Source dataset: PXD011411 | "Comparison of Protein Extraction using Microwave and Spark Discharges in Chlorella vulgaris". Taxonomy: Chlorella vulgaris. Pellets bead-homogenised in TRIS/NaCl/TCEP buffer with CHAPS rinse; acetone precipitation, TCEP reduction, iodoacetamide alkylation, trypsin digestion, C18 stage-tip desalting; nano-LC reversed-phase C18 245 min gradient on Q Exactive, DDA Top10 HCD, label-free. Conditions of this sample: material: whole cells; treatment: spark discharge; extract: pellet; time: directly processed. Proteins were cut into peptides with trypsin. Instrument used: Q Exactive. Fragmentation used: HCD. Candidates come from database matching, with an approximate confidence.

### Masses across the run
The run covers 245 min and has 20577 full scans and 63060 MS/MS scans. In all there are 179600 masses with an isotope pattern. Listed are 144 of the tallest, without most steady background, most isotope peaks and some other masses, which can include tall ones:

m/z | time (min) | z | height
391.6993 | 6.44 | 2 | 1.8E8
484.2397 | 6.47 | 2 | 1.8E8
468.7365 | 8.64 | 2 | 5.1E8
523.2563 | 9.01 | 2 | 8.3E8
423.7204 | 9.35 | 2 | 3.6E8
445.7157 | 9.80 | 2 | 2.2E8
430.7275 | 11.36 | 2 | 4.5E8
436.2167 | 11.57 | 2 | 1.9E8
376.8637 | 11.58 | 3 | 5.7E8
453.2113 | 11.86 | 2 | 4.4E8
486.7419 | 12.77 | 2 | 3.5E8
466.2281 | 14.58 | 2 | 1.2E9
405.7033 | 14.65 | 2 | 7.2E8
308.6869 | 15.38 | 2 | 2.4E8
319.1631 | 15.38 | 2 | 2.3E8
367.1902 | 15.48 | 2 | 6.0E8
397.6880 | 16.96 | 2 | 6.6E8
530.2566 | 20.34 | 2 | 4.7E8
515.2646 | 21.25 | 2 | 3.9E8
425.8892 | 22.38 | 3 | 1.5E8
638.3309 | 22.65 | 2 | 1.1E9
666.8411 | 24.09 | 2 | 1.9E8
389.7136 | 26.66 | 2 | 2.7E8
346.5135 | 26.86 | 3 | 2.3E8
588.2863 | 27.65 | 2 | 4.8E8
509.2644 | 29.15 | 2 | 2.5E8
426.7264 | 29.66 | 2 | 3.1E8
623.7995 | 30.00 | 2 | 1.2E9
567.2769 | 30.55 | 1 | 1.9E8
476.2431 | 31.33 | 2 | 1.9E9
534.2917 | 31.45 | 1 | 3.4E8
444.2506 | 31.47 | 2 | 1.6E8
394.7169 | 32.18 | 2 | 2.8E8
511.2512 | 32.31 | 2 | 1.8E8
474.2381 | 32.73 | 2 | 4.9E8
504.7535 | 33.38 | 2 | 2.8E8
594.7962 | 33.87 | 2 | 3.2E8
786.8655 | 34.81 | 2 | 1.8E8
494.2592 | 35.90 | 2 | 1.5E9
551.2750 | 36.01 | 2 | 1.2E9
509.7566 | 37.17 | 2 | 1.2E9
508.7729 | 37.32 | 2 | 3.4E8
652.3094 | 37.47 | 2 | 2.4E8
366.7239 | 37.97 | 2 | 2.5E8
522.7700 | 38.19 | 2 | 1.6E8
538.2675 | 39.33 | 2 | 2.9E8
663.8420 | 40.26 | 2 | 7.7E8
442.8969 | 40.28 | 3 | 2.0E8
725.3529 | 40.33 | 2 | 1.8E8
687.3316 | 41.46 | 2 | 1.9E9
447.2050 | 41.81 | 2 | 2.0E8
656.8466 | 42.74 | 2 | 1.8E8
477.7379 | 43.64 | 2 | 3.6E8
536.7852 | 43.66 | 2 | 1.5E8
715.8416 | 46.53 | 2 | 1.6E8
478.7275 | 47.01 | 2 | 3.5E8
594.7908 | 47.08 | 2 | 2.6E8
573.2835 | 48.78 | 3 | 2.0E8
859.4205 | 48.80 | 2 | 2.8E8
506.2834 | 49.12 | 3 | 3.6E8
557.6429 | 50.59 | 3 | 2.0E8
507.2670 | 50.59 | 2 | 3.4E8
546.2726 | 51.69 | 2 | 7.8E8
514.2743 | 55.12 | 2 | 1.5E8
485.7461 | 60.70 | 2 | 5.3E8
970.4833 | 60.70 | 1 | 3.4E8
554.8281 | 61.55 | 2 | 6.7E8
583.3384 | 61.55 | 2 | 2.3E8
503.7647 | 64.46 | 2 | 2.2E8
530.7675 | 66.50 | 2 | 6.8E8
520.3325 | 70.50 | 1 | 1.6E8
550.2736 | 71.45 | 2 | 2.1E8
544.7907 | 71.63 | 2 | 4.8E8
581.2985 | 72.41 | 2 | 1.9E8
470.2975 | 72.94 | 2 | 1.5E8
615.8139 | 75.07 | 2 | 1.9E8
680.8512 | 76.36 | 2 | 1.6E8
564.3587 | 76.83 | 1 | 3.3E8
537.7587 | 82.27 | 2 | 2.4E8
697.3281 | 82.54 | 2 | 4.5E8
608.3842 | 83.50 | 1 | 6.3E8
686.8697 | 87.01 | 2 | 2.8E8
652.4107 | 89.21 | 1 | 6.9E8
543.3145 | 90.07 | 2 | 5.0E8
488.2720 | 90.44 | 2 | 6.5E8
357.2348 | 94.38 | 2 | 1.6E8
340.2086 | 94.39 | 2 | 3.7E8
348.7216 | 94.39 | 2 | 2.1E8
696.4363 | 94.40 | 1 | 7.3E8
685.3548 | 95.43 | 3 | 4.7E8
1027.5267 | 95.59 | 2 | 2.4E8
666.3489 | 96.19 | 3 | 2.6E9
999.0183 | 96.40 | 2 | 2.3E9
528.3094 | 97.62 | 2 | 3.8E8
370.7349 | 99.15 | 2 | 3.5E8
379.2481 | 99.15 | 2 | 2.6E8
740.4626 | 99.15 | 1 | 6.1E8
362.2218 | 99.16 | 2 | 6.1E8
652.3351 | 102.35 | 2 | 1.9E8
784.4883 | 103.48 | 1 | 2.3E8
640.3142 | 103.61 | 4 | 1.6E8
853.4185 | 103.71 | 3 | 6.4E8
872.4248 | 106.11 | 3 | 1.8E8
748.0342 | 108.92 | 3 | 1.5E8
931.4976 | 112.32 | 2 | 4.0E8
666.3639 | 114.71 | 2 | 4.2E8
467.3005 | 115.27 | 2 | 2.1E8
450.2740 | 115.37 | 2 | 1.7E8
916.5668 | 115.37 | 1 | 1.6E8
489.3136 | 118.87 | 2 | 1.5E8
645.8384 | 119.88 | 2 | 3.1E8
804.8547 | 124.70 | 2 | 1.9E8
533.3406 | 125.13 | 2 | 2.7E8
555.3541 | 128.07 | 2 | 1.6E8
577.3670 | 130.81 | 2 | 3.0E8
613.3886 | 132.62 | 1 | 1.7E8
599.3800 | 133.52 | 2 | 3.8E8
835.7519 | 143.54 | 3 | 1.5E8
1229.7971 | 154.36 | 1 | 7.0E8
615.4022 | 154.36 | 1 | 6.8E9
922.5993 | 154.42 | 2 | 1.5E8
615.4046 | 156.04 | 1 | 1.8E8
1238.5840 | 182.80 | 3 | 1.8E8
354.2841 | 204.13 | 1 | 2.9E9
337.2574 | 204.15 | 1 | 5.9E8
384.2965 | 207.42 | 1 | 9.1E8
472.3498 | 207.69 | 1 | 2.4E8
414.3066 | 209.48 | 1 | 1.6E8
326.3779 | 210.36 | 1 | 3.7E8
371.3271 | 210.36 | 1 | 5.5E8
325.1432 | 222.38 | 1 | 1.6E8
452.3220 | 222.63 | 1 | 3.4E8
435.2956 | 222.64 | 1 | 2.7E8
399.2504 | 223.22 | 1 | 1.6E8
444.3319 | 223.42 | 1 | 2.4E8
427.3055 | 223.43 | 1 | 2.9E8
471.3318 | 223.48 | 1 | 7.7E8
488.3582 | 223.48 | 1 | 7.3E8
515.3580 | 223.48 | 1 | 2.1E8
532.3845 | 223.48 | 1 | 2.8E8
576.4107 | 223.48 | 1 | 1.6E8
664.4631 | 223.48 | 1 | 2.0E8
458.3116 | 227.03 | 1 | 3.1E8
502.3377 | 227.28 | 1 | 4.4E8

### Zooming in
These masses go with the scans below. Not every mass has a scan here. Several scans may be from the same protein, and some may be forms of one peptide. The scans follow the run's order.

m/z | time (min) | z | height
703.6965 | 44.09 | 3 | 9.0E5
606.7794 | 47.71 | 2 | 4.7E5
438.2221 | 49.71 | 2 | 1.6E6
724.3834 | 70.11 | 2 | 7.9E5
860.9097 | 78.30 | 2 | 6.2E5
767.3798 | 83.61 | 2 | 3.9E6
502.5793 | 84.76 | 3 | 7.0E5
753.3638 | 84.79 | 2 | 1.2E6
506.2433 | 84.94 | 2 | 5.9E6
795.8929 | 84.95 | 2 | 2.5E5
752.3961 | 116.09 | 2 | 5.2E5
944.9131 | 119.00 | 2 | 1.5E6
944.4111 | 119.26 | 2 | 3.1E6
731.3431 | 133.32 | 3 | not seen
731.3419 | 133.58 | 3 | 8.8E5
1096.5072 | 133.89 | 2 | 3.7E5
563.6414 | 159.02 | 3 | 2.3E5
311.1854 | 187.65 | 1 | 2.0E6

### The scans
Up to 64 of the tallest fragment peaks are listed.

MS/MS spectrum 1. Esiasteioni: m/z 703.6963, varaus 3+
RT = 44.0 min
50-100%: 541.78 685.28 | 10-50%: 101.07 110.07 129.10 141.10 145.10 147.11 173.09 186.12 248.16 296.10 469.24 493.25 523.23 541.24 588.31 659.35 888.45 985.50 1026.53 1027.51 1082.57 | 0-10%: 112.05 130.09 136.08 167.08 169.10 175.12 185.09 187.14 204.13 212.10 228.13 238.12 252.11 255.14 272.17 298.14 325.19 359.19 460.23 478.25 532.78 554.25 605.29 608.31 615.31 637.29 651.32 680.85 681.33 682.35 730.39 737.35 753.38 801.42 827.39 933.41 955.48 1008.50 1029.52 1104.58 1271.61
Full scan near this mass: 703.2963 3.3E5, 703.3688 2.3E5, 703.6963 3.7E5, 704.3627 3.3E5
Ions assigned: {"141.10": "int(AP-CO)", "145.10": "int(AT-CO)", "167.08": "int(PS-H2O)", "169.10": "int(AP)", "173.09": "int(AT)", "175.12": "y_1", "185.09": "int(PS)", "255.14": "y_2-NH3", "272.17": "y_2", "298.14": "int(APE)", "469.24": "b_11-H2O²⁺", "478.25": "b_11²⁺", "493.25": "y_11²⁺", "532.78": "y_12-H2O²⁺", "541.78": "y_12²⁺", "588.31": "y_6", "608.31": "b_7-NH3", "659.35": "y_7", "680.85": "b_16-H2O²⁺", "681.33": "b_16-NH3²⁺", "682.35": "b_8", "730.39": "y_8", "753.38": "b_9", "801.42": "y_9", "888.45": "y_10", "955.48": "b_11", "985.50": "y_11", "1008.50": "b_12-H2O", "1026.53": "b_12", "1082.57": "y_12"}
Candidates, best first: {"KAPEAGAGATTAPPSAAAGSTAPR isolated at M+1": "very high"}

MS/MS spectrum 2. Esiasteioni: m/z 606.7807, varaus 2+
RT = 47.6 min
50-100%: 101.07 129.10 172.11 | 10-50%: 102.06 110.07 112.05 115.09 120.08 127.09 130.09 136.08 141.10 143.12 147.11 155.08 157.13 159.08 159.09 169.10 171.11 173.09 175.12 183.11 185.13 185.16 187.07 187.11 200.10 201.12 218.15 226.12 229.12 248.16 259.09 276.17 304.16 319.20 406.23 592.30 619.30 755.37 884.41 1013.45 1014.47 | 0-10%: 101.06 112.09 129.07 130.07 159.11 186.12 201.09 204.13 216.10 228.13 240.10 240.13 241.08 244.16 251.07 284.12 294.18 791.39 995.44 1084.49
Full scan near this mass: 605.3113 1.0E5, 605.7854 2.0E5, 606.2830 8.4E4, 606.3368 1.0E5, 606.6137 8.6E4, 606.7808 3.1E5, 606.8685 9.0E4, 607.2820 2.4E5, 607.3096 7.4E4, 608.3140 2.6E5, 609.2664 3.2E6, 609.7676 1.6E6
Ions assigned: {"101.07": "a_1", "102.06": "imm E", "129.07": "b_1", "129.10": "y_1-H2O", "130.09": "y_1-NH3", "136.08": "imm Y", "147.11": "y_1", "155.08": "int(AT-H2O)", "159.08": "int(SA)", "159.09": "imm W", "172.11": "a_2", "173.09": "int(AT)", "200.10": "b_2", "201.09": "int(AE)", "241.08": "int(EE-H2O)", "248.16": "y_2", "259.09": "int(EE)", "319.20": "y_3", "406.23": "y_4", "592.30": "y_5", "755.37": "y_6", "884.41": "y_7", "995.44": "y_8-H2O", "1013.45": "y_8", "1084.49": "y_9"}
Candidates, best first: {"(cam)-AAEEYWSATK": "high"}

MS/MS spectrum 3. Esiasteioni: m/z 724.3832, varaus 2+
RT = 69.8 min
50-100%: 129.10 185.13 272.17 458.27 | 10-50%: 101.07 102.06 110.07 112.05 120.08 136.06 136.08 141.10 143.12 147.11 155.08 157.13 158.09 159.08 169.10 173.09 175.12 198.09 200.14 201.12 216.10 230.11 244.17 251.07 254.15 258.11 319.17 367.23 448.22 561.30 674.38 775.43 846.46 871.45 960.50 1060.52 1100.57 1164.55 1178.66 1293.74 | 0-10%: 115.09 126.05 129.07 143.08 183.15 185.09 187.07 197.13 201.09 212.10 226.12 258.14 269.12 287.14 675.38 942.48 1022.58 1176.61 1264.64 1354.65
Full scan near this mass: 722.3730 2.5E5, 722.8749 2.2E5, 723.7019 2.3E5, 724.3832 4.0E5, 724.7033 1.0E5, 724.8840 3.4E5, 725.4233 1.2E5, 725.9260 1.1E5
Ions assigned: {"102.06": "imm E", "157.13": "a_2", "158.09": "y_1-NH3", "175.12": "y_1", "185.13": "b_2", "269.12": "int(NAT-H2O)", "287.14": "int(NAT)", "319.17": "y_3", "448.22": "y_4", "561.30": "y_5", "674.38": "y_6", "775.43": "y_7", "846.46": "y_8", "960.50": "y_9", "1100.57": "y_11-CH4SO", "1164.55": "y_11"}
Candidates, best first: {"ALVGM(ox)NATLLEGSR": "very high"}

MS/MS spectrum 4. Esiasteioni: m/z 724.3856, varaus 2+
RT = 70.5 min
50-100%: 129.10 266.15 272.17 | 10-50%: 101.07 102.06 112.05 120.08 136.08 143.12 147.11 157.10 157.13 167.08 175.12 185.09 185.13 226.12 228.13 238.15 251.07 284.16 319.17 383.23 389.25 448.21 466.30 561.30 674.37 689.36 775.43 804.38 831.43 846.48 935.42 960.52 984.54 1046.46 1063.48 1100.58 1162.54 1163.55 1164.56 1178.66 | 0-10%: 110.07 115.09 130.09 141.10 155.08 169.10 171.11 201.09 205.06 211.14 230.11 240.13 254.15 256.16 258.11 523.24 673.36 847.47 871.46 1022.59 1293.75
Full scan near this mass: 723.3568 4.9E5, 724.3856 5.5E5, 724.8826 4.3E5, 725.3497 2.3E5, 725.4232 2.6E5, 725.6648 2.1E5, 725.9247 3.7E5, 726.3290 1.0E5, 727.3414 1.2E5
Same precursor as scan 3. Recurring here: that scan's b_2, y_1, y_3, y_4, y_5, y_7, y_9 and y_11.
Ions assigned: {"102.06": "imm E", "157.13": "a_2", "175.12": "y_1", "185.13": "b_2", "319.17": "y_3", "448.21": "y_4", "561.30": "y_5", "775.43": "y_7", "960.52": "y_9", "1164.56": "y_11"}
Candidates, best first: {"ALVGM(ox)NATLLEGSR": "very high"}

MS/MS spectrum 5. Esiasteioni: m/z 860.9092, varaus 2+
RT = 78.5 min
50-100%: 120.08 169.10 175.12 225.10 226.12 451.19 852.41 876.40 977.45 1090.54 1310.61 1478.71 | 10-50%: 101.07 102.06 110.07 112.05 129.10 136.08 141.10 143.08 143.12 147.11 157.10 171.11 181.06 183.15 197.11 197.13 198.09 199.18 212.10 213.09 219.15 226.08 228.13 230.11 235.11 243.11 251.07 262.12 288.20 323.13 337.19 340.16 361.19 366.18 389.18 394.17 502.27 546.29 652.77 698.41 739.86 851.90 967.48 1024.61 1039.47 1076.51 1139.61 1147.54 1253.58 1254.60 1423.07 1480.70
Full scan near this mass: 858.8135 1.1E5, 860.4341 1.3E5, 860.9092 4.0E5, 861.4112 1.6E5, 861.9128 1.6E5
Ions assigned: {"101.07": "a_1", "102.06": "imm E", "136.08": "imm Y", "141.10": "int(PA-CO)", "169.10": "int(PA)", "175.12": "y_1", "212.10": "int(NP)", "225.10": "b_2-H2O", "226.08": "b_2-NH3", "226.12": "int(PAG)", "230.11": "int(TGA)", "243.11": "b_2", "288.20": "y_2", "323.13": "b_3-NH3", "340.16": "b_3", "389.18": "int(PAGY)", "394.17": "b_4-NH3", "451.19": "b_5-NH3", "502.27": "int(PAGYL)", "546.29": "y_4", "739.86": "y_14²⁺", "851.90": "p-H2O²⁺", "852.41": "p-H2O²⁺+i", "876.40": "y_8", "977.45": "y_9", "1090.54": "y_10", "1310.61": "y_12", "1478.71": "y_14"}
Candidates, best first: {"QNPAGYLTGASDEELR": "very high"}

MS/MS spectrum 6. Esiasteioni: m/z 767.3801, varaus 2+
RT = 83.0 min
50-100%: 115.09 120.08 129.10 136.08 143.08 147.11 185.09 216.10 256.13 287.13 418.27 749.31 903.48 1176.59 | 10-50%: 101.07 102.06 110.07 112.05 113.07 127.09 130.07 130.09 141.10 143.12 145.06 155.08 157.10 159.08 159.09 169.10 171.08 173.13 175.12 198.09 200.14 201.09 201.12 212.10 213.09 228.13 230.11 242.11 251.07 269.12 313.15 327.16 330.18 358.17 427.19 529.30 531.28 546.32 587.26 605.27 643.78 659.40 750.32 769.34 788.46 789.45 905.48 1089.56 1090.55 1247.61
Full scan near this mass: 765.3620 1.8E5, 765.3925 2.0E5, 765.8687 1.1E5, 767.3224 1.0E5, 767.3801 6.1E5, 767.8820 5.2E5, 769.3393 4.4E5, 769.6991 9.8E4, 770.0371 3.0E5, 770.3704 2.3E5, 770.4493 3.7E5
Ions assigned: {"101.07": "imm Q", "102.06": "imm E", "115.09": "a_2", "129.10": "y_1-H2O", "130.09": "y_1-NH3", "143.08": "b_2", "147.11": "y_1", "159.09": "imm W", "198.09": "int(ASG-H2O)", "212.10": "b_3-H2O", "216.10": "int(ASG)", "230.11": "b_3", "269.12": "b_4-H2O", "287.13": "b_4", "330.18": "a_5", "358.17": "b_5", "418.27": "y_4", "427.19": "b_6-H2O", "529.30": "y_5-NH3", "546.32": "y_5", "659.40": "y_6", "788.46": "y_7", "903.48": "y_8", "1089.56": "y_9", "1176.59": "y_10", "1247.61": "y_11"}
Candidates, best first: {"AASGASWDELQGTLK": "very high"}

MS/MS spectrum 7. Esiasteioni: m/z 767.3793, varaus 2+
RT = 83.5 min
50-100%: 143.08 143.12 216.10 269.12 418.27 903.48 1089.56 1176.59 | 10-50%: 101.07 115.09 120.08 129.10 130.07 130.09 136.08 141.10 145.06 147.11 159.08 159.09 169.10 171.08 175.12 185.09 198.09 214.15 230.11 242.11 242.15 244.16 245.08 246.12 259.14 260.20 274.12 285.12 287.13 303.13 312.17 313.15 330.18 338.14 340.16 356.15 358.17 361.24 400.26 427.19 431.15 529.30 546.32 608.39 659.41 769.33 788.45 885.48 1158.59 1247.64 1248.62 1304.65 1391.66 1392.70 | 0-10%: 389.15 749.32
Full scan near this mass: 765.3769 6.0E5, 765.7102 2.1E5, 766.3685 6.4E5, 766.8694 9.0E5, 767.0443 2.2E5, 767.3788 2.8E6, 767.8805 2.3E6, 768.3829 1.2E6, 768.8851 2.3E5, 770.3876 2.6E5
Same precursor as scan 6. Recurring here: that scan's y_4, y_5, y_6, y_7, y_8, y_9, y_10 and y_11.
Ions assigned: {"101.07": "imm Q", "115.09": "a_2", "129.10": "y_1-H2O", "130.09": "y_1-NH3", "143.08": "b_2", "145.06": "int(SG)", "147.11": "y_1", "159.08": "int(AS)", "159.09": "imm W", "198.09": "int(ASG-H2O)", "214.15": "int(LQ-CO)", "216.10": "int(ASG)", "230.11": "b_3", "242.15": "int(LQ)", "245.08": "int(DE)", "246.12": "int(SW-CO)", "259.14": "a_4", "260.20": "y_2", "269.12": "b_4-H2O", "274.12": "int(SW)", "287.13": "b_4", "303.13": "int(SGAS)", "330.18": "a_5", "340.16": "b_5-H2O", "358.17": "b_5", "361.24": "y_3", "389.15": "int(SWD)", "400.26": "y_4-H2O", "418.27": "y_4", "427.19": "b_6-H2O", "431.15": "int(WDE)", "529.30": "y_5-NH3", "546.32": "y_5", "659.41": "y_6", "788.45": "y_7", "903.48": "y_8", "1089.56": "y_9", "1158.59": "y_10-H2O", "1176.59": "y_10", "1247.64": "y_11", "1304.65": "y_12"}
Candidates, best first: {"AASGASWDELQGTLK": "very high"}

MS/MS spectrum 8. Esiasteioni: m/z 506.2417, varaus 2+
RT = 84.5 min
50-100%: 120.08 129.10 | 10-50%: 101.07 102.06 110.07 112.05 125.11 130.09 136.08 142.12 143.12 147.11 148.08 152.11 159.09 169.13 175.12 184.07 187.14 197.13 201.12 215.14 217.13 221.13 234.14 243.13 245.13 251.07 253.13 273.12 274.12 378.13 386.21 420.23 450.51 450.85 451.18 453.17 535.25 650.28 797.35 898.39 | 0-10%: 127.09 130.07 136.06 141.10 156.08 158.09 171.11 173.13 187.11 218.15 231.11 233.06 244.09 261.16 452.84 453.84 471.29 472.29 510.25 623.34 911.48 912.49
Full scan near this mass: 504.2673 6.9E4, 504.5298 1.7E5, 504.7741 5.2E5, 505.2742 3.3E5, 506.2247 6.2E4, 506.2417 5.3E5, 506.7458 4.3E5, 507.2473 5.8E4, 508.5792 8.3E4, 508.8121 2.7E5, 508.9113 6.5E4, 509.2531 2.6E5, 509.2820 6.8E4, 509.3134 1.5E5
Ions assigned: {"120.08": "imm F", "129.10": "y_1-H2O", "130.09": "y_1-NH3", "147.11": "y_1", "159.09": "imm W", "187.14": "a_2", "197.13": "b_2-H2O", "215.14": "b_2", "234.14": "y_2", "378.13": "int(FDD)", "420.23": "y_3", "535.25": "y_4", "650.28": "y_5", "797.35": "y_6", "898.39": "y_7"}
Candidates, best first: {"LTFDDWSK": "very high"}

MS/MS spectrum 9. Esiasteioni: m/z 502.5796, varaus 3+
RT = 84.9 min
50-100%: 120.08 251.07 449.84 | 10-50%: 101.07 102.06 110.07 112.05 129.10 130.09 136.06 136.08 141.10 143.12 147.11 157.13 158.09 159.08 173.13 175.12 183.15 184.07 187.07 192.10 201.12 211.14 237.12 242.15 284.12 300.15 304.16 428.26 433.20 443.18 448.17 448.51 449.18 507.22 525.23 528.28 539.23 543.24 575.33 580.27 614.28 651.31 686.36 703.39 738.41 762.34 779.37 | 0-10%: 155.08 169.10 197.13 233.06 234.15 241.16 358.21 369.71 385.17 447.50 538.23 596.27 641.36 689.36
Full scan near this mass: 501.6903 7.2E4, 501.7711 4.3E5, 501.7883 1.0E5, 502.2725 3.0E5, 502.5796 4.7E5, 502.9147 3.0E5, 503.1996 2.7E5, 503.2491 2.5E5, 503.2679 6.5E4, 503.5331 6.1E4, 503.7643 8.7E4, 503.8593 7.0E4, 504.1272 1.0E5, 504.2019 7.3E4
Ions assigned: {"101.07": "imm Q", "102.06": "imm E", "120.08": "imm F", "141.10": "a_2", "158.09": "y_1-NH3", "169.10": "b_2", "175.12": "y_1", "284.12": "b_3", "304.16": "y_2", "385.17": "b_4", "433.20": "y_3", "525.23": "b_6-H2O", "543.24": "b_6", "580.27": "y_4", "596.27": "b_7-H2O", "614.28": "b_7", "651.31": "y_5", "762.34": "y_6-NH3", "779.37": "y_6"}
Candidates, best first: {"PADTASALQAFEER": "very high"}

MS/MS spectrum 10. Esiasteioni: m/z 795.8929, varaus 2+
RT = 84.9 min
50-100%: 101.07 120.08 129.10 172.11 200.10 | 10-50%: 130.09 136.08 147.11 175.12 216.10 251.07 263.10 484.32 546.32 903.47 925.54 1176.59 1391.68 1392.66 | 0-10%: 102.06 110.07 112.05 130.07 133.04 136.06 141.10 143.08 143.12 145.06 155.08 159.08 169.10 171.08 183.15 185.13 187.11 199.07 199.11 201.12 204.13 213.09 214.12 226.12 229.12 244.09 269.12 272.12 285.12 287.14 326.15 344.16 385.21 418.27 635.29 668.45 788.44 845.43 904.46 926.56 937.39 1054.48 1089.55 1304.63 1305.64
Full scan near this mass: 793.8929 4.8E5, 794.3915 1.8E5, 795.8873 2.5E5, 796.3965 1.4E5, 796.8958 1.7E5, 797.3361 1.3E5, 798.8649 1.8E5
Compared with scan 6, this peptide measures about 57.03 Da heavier. The peaks in common include that scan's y_1, y_4, y_5, y_7, y_8, y_9 and y_10. Shifted by that mass: scan 6's b_2 to 200.10, b_3 to 287.14, b_4 to 344.16, y_11 to 1304.63 (y_12 here).
Ions assigned: {"101.07": "a_1", "102.06": "imm E", "129.10": "y_1-H2O", "130.09": "y_1-NH3", "145.06": "int(SG)", "147.11": "y_1", "159.08": "int(AS)", "172.11": "a_2", "200.10": "b_2", "216.10": "int(ASG)", "269.12": "b_3-H2O", "287.14": "b_3", "326.15": "b_4-H2O", "344.16": "b_4", "418.27": "y_4", "546.32": "y_5", "788.44": "y_7", "903.47": "y_8", "1089.55": "y_9", "1176.59": "y_10", "1304.63": "y_12", "1305.64": "y_12+i", "1391.68": "y_13"}
Candidates, best first: {"(cam)-AASGASWDELQGTLK": "moderate"}

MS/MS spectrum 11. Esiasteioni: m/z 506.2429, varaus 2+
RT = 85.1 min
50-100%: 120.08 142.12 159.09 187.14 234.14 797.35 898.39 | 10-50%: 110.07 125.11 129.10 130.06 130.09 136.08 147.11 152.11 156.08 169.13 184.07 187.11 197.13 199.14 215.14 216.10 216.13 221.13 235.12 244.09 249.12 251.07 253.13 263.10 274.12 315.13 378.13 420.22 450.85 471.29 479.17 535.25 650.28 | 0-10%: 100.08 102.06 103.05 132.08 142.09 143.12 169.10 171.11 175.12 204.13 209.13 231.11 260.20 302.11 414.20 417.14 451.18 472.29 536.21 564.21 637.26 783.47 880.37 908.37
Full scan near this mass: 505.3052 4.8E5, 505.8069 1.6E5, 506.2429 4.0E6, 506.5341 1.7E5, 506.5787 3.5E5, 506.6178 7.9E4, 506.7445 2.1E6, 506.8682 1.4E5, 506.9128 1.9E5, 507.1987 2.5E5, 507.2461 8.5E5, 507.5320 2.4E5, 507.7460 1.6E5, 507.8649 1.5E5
Same precursor as scan 8. Recurring here: that scan's b_2, y_1, y_2, y_3, y_4, y_5, y_6 and y_7.
Ions assigned: {"120.08": "imm F", "129.10": "y_1-H2O", "130.09": "y_1-NH3", "147.11": "y_1", "159.09": "imm W", "187.14": "a_2", "197.13": "b_2-H2O", "215.14": "b_2", "216.13": "y_2-H2O", "221.13": "int(TF-CO)", "231.11": "int(TF-H2O)", "234.14": "y_2", "249.12": "int(TF)", "263.10": "int(FD)", "274.12": "int(WS)", "302.11": "int(DW)", "378.13": "int(FDD)", "417.14": "int(DDW)", "420.22": "y_3", "479.17": "int(TFDD)", "535.25": "y_4", "564.21": "int(FDDW)", "650.28": "y_5", "797.35": "y_6", "880.37": "y_7-H2O", "898.39": "y_7"}
Candidates, best first: {"LTFDDWSK": "very high"}

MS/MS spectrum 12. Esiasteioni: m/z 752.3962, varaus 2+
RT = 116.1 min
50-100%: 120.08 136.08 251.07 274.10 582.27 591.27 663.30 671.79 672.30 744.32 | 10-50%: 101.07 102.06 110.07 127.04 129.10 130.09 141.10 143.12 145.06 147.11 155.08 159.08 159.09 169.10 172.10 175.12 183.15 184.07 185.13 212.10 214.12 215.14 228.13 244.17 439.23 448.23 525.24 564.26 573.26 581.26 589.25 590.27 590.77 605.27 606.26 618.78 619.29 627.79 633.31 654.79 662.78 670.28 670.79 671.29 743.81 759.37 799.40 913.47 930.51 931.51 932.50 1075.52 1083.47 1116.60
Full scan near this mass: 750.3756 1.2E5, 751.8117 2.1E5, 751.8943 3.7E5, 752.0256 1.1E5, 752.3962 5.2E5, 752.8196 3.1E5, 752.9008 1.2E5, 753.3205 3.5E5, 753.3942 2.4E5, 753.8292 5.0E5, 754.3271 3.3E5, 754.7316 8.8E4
Ions assigned: {"102.06": "imm E", "120.08": "imm F", "145.06": "b_2", "159.09": "imm W", "175.12": "y_1", "274.10": "b_3", "573.26": "b_5", "930.51": "y_9", "931.51": "y_9+i", "1116.60": "y_10"}
Candidates, best first: {"SGEIWGGNPAVFLR isolated at M+1": "low"}

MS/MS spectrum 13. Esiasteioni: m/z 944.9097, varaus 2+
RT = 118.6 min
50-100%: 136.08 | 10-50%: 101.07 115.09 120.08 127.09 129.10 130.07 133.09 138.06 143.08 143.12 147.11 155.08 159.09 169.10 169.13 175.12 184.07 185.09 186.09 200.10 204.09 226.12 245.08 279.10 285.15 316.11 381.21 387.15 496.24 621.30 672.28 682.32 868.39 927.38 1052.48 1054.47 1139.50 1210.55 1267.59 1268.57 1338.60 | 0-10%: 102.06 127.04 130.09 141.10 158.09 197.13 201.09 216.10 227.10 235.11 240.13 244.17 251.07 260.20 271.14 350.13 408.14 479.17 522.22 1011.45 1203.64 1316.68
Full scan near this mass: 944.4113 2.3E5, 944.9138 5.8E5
Ions assigned: {"102.06": "imm E", "115.09": "a_2", "120.08": "imm F", "129.10": "y_1-H2O", "130.09": "y_1-NH3", "136.08": "imm Y", "143.08": "b_2", "147.11": "y_1", "159.09": "imm W", "185.09": "int(SP)", "200.10": "int(AGA)", "201.09": "int(EA)", "216.10": "int(GAS)", "235.11": "int(AY)", "245.08": "int(DE)", "279.10": "int(YD)", "316.11": "int(DEA)", "350.13": "int(AYD)", "381.21": "y_3", "408.14": "int(YDE)", "496.24": "y_4", "672.28": "int(PSWWD)", "682.32": "y_5", "868.39": "y_6", "1052.48": "y_8", "1139.50": "y_9", "1210.55": "y_10", "1267.59": "y_11", "1338.60": "y_12"}
Candidates, best first: {"AAYDEAGASPSWWDSFK isolated at M+1": "very high"}

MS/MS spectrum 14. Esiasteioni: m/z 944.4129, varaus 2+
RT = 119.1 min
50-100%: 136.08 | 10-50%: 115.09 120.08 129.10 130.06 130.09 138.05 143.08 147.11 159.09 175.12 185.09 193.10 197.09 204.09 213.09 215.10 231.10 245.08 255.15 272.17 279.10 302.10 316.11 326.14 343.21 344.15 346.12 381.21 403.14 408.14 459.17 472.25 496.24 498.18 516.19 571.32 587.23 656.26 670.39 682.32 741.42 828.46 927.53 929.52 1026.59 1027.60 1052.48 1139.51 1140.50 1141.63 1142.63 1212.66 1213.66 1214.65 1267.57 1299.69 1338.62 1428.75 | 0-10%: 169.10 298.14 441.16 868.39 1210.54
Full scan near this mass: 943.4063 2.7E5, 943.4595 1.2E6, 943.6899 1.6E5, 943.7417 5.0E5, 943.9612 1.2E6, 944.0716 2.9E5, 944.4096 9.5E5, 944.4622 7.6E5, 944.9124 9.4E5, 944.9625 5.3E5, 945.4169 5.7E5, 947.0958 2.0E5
Ions assigned: {"115.09": "a_2", "120.08": "imm F", "129.10": "y_1-H2O", "130.09": "y_1-NH3", "136.08": "imm Y", "143.08": "b_2", "147.11": "y_1", "159.09": "imm W", "316.11": "int(DEA)", "381.21": "y_3", "408.14": "int(YDE)", "496.24": "y_4", "682.32": "y_5", "868.39": "y_6", "1052.48": "y_8", "1139.51": "y_9", "1210.54": "y_10", "1267.57": "y_11", "1338.62": "y_12"}
Candidates, best first: {"AAYDEAGASPSWWDSFK": "very high"}

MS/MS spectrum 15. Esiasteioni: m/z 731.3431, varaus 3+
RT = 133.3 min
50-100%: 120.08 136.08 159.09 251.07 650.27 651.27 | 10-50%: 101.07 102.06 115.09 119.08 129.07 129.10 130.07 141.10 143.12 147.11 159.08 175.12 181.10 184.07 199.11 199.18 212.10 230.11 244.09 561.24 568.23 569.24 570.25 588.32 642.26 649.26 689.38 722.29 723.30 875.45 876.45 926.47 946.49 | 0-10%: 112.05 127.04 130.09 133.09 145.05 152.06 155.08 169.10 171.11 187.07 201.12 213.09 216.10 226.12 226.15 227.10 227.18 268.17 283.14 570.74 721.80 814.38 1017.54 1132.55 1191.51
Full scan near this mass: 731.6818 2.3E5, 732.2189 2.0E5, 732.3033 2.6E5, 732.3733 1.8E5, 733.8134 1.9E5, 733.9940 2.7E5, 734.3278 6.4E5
Ions assigned: {"101.07": "imm Q", "159.09": "imm W", "175.12": "y_1", "212.10": "b_2-H2O", "213.09": "b_2-NH3", "230.11": "b_2", "588.32": "y_4", "689.38": "y_5", "875.45": "y_6", "946.49": "y_7", "1017.54": "y_8", "1132.55": "y_9"}
Candidates, best first: {"TQQTWDQATDAAWTNWLR": "high"}

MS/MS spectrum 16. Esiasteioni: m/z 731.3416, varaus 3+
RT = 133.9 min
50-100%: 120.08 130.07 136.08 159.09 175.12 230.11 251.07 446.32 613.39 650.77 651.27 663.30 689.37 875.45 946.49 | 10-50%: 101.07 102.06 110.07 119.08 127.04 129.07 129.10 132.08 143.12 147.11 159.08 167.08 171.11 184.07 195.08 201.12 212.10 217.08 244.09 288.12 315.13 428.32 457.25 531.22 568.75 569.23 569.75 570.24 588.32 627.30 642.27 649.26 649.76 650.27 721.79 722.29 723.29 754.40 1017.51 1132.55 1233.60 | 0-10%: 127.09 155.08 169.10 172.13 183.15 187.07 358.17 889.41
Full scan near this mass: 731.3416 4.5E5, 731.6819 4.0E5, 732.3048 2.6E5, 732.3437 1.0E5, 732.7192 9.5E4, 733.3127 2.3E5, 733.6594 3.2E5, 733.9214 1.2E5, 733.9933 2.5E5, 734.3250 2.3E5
Same precursor as scan 15. Recurring here: scan 15's b_2, y_1, y_4, y_5, y_6, y_7 and y_9.
Ions assigned: {"101.07": "imm Q", "159.09": "imm W", "175.12": "y_1", "212.10": "b_2-H2O", "230.11": "b_2", "288.12": "int(ATD)", "315.13": "int(DQA)", "358.17": "b_3", "457.25": "y_3-NH3", "531.22": "int(QTWD)", "588.32": "y_4", "627.30": "b_5-H2O", "689.37": "y_5", "875.45": "y_6", "946.49": "y_7", "1017.51": "y_8", "1132.55": "y_9", "1233.60": "y_10"}
Candidates, best first: {"TQQTWDQATDAAWTNWLR": "very high"}

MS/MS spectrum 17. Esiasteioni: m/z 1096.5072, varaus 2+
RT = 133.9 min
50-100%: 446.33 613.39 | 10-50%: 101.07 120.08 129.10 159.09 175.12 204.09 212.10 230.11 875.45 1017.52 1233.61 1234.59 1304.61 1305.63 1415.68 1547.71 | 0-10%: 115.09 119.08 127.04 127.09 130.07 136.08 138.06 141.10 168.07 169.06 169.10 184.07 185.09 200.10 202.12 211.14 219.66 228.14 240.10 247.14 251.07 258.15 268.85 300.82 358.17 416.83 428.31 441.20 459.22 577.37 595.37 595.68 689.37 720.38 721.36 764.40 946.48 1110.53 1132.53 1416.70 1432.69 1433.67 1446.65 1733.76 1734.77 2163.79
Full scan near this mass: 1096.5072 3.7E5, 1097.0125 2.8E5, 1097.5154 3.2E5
The same neutral mass as scan 16, in a different charge state and at about the same time. Recurring here: that scan's b_2, b_3, y_1, y_5, y_6, y_7, y_8 and y_10.
Ions assigned: {"101.07": "imm Q", "159.09": "imm W", "175.12": "y_1", "202.12": "a_2", "212.10": "b_2-H2O", "230.11": "b_2", "358.17": "b_3", "441.20": "b_4-H2O", "459.22": "b_4", "689.37": "y_5", "875.45": "y_6", "946.48": "y_7", "1017.52": "y_8", "1233.61": "y_10", "1415.68": "y_12-NH3", "1432.69": "y_12", "1547.71": "y_13"}
Candidates, best first: {"TQQTWDQATDAAWTNWLR": "very high"}

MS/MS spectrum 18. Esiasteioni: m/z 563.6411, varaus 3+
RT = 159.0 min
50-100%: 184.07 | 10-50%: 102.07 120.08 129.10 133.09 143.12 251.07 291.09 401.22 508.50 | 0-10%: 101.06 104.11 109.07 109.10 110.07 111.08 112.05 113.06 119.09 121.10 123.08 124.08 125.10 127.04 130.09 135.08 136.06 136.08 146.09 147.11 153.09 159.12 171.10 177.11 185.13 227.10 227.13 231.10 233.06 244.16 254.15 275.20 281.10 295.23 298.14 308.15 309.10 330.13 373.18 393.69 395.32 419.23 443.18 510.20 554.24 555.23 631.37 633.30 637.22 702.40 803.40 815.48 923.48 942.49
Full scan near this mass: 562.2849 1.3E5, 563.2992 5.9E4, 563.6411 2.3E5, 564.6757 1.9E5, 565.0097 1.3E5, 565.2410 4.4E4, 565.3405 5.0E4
Ions assigned: -
Candidates, best first: no peptide assigned

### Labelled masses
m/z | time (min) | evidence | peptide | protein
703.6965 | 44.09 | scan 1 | KAPEAGAGATTAPPSAAAGSTAPR isolated at M+1 | RRM domain-containing protein (A0A9D4TIG1)
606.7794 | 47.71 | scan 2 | (cam)-AAEEYWSATK | Plant Late Embryo Abundant (LEA) related (A0A9D4TGC3)
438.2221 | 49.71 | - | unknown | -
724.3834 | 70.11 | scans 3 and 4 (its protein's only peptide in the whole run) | ALVGM(ox)NATLLEGSR | Uncharacterized protein (A0A9D4TL12) (rests on one peptide)
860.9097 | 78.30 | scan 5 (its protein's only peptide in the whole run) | QNPAGYLTGASDEELR | UDP-glucose 4-epimerase (A0A9D4TXD6) (rests on one peptide)
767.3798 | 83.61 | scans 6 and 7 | AASGASWDELQGTLK | Plant Late Embryo Abundant (LEA) related (A0A9D4TGC3)
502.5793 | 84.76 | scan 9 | PADTASALQAFEER | RRM domain-containing protein (A0A9D4TIG1)
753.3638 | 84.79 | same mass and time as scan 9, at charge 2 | PADTASALQAFEER | RRM domain-containing protein (A0A9D4TIG1)
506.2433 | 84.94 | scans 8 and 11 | LTFDDWSK | Plant Late Embryo Abundant (LEA) related (A0A9D4TGC3)
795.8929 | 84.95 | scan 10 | (cam)-AASGASWDELQGTLK (uncertain) | Plant Late Embryo Abundant (LEA) related (A0A9D4TGC3), if the peptide is right
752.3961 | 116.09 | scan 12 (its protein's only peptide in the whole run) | SGEIWGGNPAVFLR isolated at M+1 (uncertain) | Uncharacterized protein (A0A9D4TL12), if the peptide is right (rests on one peptide)
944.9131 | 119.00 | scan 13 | AAYDEAGASPSWWDSFK isolated at M+1 | Plant Late Embryo Abundant (LEA) related (A0A9D4TGC3)
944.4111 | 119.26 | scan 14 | AAYDEAGASPSWWDSFK | Plant Late Embryo Abundant (LEA) related (A0A9D4TGC3)
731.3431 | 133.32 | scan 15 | TQQTWDQATDAAWTNWLR | Plant Late Embryo Abundant (LEA) related (A0A9D4TGC3)
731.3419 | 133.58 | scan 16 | TQQTWDQATDAAWTNWLR | Plant Late Embryo Abundant (LEA) related (A0A9D4TGC3)
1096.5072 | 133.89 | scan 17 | TQQTWDQATDAAWTNWLR | Plant Late Embryo Abundant (LEA) related (A0A9D4TGC3)
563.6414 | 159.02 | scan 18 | unknown | -
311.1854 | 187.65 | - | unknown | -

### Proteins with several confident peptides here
- Scans 1 and 9: 2 peptides of RRM domain-containing protein (D9Q98_008707, A0A9D4TIG1). These scans cover residues 276-299 and 308-321 of its 576 residues.
- Scans 2, 6, 7, 8, 11, 13, 14, 15, 16 and 17: 5 peptides of Plant Late Embryo Abundant (LEA) related (D9Q98_008219, A0A9D4TGC3). These scans cover residues 481-490, 493-510, 513-527, 539-546 and 550-566 of its 606 residues. Scan 10 may belong here too.